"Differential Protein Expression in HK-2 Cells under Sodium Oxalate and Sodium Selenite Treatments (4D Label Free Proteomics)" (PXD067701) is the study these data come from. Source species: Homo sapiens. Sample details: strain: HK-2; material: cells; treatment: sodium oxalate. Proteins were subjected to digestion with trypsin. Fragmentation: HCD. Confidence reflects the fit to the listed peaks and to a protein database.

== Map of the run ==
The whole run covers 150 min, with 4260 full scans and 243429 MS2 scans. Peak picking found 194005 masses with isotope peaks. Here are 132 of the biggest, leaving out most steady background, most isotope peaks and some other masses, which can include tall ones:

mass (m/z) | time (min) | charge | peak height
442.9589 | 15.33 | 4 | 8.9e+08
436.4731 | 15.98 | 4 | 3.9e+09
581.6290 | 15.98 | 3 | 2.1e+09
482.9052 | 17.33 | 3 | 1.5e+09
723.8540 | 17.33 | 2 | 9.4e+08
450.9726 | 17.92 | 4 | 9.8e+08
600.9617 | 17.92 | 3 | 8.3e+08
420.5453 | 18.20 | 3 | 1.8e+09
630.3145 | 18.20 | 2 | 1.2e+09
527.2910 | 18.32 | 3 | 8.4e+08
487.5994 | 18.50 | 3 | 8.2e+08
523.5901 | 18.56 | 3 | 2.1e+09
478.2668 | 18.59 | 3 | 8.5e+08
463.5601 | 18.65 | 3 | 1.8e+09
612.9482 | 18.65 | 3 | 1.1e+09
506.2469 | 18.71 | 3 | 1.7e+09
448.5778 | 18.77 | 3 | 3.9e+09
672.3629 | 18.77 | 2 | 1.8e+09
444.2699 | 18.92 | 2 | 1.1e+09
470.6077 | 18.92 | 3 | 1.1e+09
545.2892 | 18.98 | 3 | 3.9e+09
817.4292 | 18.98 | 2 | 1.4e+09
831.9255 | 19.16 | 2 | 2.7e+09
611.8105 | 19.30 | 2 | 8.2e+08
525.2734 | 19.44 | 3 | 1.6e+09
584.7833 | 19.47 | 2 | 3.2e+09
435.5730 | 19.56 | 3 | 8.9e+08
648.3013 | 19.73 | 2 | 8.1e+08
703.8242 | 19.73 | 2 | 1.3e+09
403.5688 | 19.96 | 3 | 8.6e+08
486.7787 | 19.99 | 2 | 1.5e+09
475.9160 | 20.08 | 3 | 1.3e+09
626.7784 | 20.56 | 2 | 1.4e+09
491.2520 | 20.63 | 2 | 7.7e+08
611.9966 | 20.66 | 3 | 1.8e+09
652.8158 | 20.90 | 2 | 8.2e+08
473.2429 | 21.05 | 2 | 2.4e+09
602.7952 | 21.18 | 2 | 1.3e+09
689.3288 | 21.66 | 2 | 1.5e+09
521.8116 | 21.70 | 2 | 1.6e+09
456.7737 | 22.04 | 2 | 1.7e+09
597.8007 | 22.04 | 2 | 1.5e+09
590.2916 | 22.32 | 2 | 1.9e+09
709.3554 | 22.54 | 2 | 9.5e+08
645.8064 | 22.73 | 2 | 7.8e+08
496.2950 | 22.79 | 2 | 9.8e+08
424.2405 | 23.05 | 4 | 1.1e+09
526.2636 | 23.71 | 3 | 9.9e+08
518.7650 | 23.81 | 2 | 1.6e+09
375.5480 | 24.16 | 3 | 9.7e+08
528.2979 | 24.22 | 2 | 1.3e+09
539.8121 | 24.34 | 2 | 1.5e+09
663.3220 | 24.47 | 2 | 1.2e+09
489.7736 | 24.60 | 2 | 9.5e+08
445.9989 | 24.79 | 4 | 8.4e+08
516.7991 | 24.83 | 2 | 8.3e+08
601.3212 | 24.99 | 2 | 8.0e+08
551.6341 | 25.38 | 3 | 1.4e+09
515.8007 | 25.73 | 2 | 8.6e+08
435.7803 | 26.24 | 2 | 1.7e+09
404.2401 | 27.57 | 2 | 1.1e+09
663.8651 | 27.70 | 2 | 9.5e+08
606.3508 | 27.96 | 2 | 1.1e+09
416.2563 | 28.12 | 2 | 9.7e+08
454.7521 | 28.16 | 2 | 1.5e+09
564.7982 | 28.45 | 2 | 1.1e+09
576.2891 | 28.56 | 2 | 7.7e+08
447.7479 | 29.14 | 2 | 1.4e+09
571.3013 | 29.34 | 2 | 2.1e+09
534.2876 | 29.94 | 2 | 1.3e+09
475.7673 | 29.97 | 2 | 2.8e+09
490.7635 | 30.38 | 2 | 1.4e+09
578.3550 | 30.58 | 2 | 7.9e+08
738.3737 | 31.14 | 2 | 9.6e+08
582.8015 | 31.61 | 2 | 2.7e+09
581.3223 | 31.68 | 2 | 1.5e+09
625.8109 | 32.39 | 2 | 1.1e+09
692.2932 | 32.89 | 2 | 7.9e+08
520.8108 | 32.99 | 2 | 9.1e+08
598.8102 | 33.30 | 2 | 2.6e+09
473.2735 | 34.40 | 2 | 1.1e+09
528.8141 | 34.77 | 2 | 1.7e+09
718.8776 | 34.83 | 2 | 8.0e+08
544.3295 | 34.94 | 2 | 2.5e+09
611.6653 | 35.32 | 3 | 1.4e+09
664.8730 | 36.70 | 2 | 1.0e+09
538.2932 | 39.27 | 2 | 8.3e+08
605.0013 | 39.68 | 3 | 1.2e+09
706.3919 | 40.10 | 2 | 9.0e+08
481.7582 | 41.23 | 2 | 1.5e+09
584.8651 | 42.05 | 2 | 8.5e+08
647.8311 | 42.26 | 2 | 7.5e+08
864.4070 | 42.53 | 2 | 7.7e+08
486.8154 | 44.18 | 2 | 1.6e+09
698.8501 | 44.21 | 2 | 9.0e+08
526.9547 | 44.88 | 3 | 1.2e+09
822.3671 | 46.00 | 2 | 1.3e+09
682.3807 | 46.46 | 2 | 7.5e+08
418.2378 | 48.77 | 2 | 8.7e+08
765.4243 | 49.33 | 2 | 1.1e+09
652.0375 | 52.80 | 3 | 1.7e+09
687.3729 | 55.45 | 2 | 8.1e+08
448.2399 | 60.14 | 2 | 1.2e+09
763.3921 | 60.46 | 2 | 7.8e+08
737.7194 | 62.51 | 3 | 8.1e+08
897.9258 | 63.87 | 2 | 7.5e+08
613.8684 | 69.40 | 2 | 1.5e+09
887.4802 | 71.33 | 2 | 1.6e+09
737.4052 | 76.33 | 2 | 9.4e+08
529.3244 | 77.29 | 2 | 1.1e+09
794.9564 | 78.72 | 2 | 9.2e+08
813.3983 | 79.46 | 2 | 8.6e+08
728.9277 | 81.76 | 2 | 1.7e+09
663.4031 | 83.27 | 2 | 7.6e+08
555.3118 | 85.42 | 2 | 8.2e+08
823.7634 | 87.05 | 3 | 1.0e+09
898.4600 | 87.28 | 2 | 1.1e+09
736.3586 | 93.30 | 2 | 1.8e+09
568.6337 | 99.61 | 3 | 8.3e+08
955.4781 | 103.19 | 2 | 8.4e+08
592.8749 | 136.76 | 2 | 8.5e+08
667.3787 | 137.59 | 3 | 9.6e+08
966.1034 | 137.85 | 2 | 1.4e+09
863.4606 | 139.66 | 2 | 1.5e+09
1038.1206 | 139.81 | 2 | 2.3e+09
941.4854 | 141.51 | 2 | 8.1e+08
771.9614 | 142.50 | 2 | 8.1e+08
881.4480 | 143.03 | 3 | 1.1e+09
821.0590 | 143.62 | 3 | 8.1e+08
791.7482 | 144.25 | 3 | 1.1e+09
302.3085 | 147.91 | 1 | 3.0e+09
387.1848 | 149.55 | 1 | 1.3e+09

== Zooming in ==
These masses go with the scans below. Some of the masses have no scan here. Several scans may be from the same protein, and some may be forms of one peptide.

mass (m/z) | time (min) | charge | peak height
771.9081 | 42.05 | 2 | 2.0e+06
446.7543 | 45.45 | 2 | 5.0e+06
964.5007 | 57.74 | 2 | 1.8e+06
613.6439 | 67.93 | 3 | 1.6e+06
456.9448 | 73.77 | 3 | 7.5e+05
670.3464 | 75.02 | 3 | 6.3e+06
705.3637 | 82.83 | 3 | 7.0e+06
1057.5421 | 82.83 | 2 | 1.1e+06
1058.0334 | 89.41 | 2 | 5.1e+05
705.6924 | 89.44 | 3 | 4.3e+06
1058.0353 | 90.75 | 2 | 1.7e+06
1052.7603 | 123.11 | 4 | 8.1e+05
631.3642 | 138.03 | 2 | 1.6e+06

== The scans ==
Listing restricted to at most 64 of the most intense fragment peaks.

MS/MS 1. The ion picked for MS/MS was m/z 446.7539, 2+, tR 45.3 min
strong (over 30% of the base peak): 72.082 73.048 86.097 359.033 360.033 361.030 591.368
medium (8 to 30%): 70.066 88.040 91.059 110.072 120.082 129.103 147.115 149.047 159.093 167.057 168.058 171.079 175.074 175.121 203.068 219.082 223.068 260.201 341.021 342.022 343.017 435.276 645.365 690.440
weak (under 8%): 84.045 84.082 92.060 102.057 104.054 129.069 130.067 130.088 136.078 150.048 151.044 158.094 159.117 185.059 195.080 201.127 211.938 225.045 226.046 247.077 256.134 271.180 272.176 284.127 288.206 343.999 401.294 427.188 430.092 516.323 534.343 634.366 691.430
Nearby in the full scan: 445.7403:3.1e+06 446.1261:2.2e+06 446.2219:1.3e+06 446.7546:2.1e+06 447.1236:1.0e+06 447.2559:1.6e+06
Suggested sequence: DSVGVFLR [secure]
Protein: Calcium uniporter protein, mitochondrial (MCU, Q8NE86)
Assignments:
72.082,imm V
86.097,imm L/I
88.040,a1
120.082,imm F
158.094,y1-NH3
175.074,a2
175.121,y1
185.059,b2-H2O
203.068,b2
271.180,y2-NH3
284.127,b3-H2O
288.206,y2
435.276,y3
534.343,y4
591.368,y5
690.440,y6

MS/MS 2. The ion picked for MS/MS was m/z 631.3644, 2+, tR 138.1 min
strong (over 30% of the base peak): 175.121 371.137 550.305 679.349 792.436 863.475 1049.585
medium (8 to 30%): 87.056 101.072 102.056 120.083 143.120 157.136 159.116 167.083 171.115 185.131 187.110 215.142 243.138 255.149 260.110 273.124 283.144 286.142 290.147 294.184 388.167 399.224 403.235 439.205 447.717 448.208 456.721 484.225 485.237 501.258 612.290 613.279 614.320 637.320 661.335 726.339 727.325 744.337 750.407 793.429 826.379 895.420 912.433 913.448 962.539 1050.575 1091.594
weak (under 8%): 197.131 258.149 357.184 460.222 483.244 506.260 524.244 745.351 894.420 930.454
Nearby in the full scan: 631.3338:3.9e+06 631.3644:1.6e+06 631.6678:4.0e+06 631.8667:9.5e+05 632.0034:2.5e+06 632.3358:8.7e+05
Suggested sequence: GIDLLLLDDFK [secure]
Protein: Calcium uniporter protein, mitochondrial (MCU, Q8NE86)
Assignments:
120.083,imm F
143.120,a2
171.115,b2
258.149,a3
286.142,b3
294.184,y2
399.224,b4
524.244,y4
637.320,y5
750.407,y6
863.475,y7
1091.594,y9

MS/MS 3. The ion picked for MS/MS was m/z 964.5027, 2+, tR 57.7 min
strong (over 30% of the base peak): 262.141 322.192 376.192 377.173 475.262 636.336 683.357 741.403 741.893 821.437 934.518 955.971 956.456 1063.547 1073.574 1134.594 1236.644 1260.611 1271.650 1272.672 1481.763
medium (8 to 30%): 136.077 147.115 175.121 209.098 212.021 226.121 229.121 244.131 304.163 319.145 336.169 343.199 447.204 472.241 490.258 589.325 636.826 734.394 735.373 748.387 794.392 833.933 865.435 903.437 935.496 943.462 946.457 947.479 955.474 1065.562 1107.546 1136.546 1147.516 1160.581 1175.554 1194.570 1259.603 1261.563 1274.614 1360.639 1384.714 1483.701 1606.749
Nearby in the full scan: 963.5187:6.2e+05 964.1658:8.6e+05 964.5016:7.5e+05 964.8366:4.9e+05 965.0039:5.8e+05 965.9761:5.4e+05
Suggested sequence: FNGQPIHAELSPVTDFR [secure]
Protein: Splicing factor U2AF 35 kDa subunit (U2AF1, Q01081)
Assignments:
175.121,y1
319.145,b3
322.192,y2
447.204,b4
636.336,y11²⁺
734.394,y6
741.403,y13²⁺
794.392,b7
821.437,y7
833.933,y15²⁺
865.435,b8
934.518,y8
955.474,precursor-H2O²⁺
955.971,precursor-NH3²⁺
1063.547,y9
1107.546,b10
1134.594,y10
1194.570,b11
1271.650,y11
1274.614,b12-NH3
1384.714,y12
1481.763,y13

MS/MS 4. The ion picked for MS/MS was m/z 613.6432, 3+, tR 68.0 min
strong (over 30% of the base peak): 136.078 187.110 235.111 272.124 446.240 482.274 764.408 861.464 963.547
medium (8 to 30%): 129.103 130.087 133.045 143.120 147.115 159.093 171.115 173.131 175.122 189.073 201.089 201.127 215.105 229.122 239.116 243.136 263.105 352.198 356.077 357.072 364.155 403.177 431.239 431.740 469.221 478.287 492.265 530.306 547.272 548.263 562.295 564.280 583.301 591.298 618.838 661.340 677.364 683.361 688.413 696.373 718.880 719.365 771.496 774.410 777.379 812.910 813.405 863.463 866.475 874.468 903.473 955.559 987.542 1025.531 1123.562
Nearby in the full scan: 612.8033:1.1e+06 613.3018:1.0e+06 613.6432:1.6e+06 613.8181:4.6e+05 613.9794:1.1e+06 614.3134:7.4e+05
Suggested sequence: DVGMAELC[Carbamidomethyl]PGLLHPSSR [secure]
Protein: Ribonuclease inhibitor (RNH1, P13489)
Assignments:
133.045,imm C(cam)
175.122,y1
187.110,a2
215.105,b2
272.124,b3
446.240,y4
482.274,y9²⁺
562.295,y10²⁺
583.301,y5
618.838,y11²⁺
683.361,y12²⁺
696.373,y6
718.880,y13²⁺
812.910,y15²⁺
813.405,y15²⁺+i
866.475,y8
963.547,y9
1123.562,y10

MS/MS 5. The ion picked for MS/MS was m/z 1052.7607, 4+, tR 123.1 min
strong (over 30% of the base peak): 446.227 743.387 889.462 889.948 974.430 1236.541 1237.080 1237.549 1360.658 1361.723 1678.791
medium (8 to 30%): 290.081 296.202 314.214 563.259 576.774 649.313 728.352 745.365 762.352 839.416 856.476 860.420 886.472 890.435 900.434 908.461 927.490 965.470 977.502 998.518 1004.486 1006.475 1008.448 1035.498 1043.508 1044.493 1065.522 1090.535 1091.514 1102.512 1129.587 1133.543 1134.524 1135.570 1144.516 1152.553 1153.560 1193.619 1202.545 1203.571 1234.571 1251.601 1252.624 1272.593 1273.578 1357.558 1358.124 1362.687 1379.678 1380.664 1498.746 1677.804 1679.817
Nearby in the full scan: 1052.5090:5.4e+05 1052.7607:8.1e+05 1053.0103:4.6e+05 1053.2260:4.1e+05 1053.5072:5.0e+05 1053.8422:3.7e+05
Suggested sequence: none found

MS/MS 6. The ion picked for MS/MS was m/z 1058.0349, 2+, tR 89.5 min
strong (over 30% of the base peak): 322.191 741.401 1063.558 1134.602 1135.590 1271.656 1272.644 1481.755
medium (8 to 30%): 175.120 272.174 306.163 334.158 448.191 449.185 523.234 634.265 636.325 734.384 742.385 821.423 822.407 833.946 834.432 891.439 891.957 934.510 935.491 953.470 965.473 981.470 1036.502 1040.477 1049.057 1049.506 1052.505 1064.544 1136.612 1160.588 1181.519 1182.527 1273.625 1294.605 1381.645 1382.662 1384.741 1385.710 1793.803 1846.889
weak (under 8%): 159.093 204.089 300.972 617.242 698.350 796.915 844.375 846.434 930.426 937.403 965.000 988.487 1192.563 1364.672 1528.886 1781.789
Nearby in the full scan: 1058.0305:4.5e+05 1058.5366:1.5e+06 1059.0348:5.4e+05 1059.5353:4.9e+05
Compared with scan 3, this peptide measures about 187.06 Da heavier. Recurring here: that scan's y9, y10, y11, y11²⁺, y12, y13, y13²⁺ and y15²⁺. Moved by the same mass: that scan's b4 to 634.265 (b5 here), b7 to 981.470 (b8 here), b8 to 1052.505 (b9 here), b10 to 1294.605 (b11 here), b11 to 1381.645 (b12 here).
Suggested sequence: WFN[Deamidated]GQPIHAELSPVTDFR [secure]
Protein: Splicing factor U2AF 35 kDa subunit (U2AF1, Q01081)
Assignments:
159.093,imm W
175.120,y1
306.163,a2
322.191,y2
334.158,b2
449.185,b3
617.242,b5-NH3
634.265,b5
636.325,y11²⁺
734.384,y6
741.401,y13²⁺
796.915,y14-NH3²⁺
821.423,y7
833.946,y15²⁺
891.439,y16²⁺
934.510,y8
953.470,a8
965.000,y17²⁺
981.470,b8
1049.506,precursor-NH3²⁺
1052.505,b9
1063.558,y9
1134.602,y10
1181.519,b10
1182.527,b10+i
1271.656,y11
1294.605,b11
1381.645,b12
1384.741,y12
1481.755,y13

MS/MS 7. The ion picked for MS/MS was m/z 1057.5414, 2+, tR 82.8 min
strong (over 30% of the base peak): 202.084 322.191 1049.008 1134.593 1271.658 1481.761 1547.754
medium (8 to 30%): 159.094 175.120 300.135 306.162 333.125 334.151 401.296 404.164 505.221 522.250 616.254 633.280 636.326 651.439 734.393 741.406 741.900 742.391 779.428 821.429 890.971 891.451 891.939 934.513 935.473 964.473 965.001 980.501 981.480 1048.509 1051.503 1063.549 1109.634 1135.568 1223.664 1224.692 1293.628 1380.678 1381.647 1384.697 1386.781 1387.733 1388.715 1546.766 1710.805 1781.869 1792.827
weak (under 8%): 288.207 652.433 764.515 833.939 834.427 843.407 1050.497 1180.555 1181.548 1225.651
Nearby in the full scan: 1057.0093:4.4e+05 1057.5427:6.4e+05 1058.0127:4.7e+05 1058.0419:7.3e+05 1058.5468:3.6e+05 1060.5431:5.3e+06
Relative to scan 6, this peptide measures about 0.99 Da lighter. The peaks in common include that scan's y8, y9, y10, y11, y11²⁺, y13, y13²⁺ and y15²⁺. Shifted by that mass: scan 6's b5 to 633.280, b9 to 1051.503, b10 to 1180.555, b11 to 1293.628, b12 to 1380.678.
Suggested sequence: WFNGQPIHAELSPVTDFR [secure]
Protein: Splicing factor U2AF 35 kDa subunit (U2AF1, Q01081)
Assignments:
159.094,imm W
175.120,y1
306.162,a2
322.191,y2
334.151,b2
505.221,b4
616.254,b5-NH3
633.280,b5
636.326,y11²⁺
734.393,y6
741.406,y13²⁺
821.429,y7
833.939,y15²⁺
843.407,b7
890.971,y16²⁺
934.513,y8
964.473,y17²⁺
1048.509,precursor-H2O²⁺
1049.008,precursor-NH3²⁺
1051.503,b9
1063.549,y9
1134.593,y10
1180.555,b10
1181.548,b10+i
1271.658,y11
1293.628,b11
1380.678,b12
1384.697,y12
1481.761,y13

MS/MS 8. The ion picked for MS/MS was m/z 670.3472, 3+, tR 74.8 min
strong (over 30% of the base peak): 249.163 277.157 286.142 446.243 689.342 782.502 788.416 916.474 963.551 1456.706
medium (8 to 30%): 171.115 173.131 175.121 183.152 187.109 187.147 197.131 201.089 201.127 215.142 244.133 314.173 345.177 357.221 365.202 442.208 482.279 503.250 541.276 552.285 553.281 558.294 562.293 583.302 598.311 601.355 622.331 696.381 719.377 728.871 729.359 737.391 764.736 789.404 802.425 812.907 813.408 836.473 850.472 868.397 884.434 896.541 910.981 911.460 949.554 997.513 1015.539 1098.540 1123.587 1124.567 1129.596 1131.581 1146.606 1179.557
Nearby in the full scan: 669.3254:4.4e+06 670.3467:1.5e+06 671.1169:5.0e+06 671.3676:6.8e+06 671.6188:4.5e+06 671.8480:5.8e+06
Compared with scan 4, the neutral mass is about 170.11 Da heavier. Shared peaks include that scan's y4, y5, y6, y9, y9²⁺, y10, y10²⁺ and y15²⁺.
Suggested sequence: LGDVGMAELC[Carbamidomethyl]PGLLHPSSR [secure]
Protein: Ribonuclease inhibitor (RNH1, P13489)
Assignments:
171.115,b2
175.121,y1
286.142,b3
314.173,int. AEL
446.243,y4
482.279,y9²⁺
553.281,y10-H2O²⁺
562.293,y10²⁺
583.302,y5
696.381,y6
812.907,y15²⁺
813.408,y15²⁺+i
911.460,y17-NH3²⁺
963.551,y9
1123.587,y10

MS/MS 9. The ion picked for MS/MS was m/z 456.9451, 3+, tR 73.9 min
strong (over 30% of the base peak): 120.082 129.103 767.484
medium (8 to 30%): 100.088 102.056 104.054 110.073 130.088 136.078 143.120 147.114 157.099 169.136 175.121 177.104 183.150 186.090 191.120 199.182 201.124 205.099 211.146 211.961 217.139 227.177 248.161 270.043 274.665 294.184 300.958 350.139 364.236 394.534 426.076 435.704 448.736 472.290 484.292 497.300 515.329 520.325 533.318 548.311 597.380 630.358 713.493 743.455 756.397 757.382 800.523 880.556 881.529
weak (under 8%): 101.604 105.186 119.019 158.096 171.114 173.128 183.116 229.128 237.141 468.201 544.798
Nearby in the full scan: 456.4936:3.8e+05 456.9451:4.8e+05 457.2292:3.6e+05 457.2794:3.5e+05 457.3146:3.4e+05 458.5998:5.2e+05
Suggested sequence: VGFANLGILHVTK [secure]
Protein: Nuclear factor NF-kappa-B p105 subunit (NFKB1, P19838)
Assignments:
110.073,imm H
120.082,imm F
129.103,a2
130.088,y1-NH3
147.114,y1
157.099,b2
248.161,y2
364.236,int. ILH
484.292,y4
533.318,y10²⁺
597.380,y5
767.484,y7
880.556,y8

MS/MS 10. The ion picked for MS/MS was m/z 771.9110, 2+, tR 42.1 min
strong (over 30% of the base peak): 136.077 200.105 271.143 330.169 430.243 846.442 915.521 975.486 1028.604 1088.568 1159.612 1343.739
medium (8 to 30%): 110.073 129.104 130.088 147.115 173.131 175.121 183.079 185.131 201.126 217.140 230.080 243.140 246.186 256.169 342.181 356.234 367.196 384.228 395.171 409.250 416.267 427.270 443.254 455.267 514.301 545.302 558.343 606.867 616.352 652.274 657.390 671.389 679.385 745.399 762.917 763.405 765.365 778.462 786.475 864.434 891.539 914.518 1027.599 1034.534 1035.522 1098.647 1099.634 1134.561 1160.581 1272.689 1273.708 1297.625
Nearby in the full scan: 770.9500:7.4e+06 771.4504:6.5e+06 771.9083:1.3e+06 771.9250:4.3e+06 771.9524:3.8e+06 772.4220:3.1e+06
Suggested sequence: DNLGDHLVGNVYVK [secure]
Protein: Splicing factor U2AF 35 kDa subunit (U2AF1, Q01081) (or a close relative)
Assignments:
110.073,imm H
129.104,y1-H2O
130.088,y1-NH3
136.077,imm Y
147.115,y1
230.080,b2
246.186,y2
409.250,y3
652.274,b6
679.385,y6
762.917,precursor-H2O²⁺
763.405,precursor-NH3²⁺
765.365,b7
778.462,y7
864.434,b8
891.539,y8
1028.604,y9
1134.561,b11
1297.625,b12

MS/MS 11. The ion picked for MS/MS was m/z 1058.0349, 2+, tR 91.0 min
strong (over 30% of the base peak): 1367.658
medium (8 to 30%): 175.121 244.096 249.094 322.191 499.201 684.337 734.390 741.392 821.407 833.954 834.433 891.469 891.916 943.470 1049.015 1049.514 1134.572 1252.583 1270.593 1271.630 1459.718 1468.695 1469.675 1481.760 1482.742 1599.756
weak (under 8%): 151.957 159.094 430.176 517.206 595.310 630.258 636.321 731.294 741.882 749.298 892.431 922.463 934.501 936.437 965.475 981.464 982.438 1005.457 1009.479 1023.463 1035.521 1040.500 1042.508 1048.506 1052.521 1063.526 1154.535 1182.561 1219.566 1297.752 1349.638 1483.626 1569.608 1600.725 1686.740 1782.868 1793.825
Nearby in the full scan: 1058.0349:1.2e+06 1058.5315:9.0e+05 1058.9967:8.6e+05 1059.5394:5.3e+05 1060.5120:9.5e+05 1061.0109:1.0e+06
The same precursor as scan 6, but 2 min later. The peaks in common include that scan's y2, y6, y7, y8, y11, y11²⁺, y13 and y13²⁺.
Suggested sequence: WFN[Deamidated]GQPIHAELSPVTDFR [favoured]; alternatively WFNGQ[Deamidated]PIHAELSPVTDFR [outside chance]
Protein: Splicing factor U2AF 35 kDa subunit (U2AF1, Q01081)
Assignments (first sequence):
159.094,imm W
175.121,y1
322.191,y2
636.321,y11²⁺
734.390,y6
741.392,y13²⁺
821.407,y7
934.501,y8
981.464,b8
1049.015,precursor-H2O²⁺
1049.514,precursor-NH3²⁺
1063.526,y9
1134.572,y10
1271.630,y11
1481.760,y13
1793.825,b16

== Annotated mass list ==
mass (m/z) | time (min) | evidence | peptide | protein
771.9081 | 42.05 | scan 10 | DNLGDHLVGNVYVK | U2AF1 (or a close relative)
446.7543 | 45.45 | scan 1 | DSVGVFLR | MCU
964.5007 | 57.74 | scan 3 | FNGQPIHAELSPVTDFR | U2AF1
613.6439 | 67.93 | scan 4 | DVGMAELC[Carbamidomethyl]PGLLHPSSR | RNH1
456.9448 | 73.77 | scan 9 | VGFANLGILHVTK | NFKB1
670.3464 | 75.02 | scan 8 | LGDVGMAELC[Carbamidomethyl]PGLLHPSSR | RNH1
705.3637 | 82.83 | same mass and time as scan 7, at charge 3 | WFNGQPIHAELSPVTDFR | U2AF1
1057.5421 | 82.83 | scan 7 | WFNGQPIHAELSPVTDFR | U2AF1
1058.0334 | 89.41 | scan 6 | WFN[Deamidated]GQPIHAELSPVTDFR | U2AF1
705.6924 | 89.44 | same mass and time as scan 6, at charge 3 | WFN[Deamidated]GQPIHAELSPVTDFR | U2AF1
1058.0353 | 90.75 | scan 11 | WFN[Deamidated]GQPIHAELSPVTDFR (site uncertain) | U2AF1
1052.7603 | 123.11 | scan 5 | no label | -
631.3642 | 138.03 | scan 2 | GIDLLLLDDFK | MCU

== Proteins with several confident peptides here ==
- Scans 1 and 2: 2 peptides of Calcium uniporter protein, mitochondrial (MCU, Q8NE86). These scans cover residues 106-113 and 140-150 of its 351 residues.
- Scans 3, 6, 7, 10 and 11: 3 peptides of Splicing factor U2AF 35 kDa subunit (U2AF1, Q01081). These scans cover residues 103-116 and 134-151 of its 240 residues. 1 of the peptides could also come from a close relative.
- Scans 4 and 8: 2 peptides of Ribonuclease inhibitor (RNH1, P13489). These scans cover residues 239-257 of its 461 residues.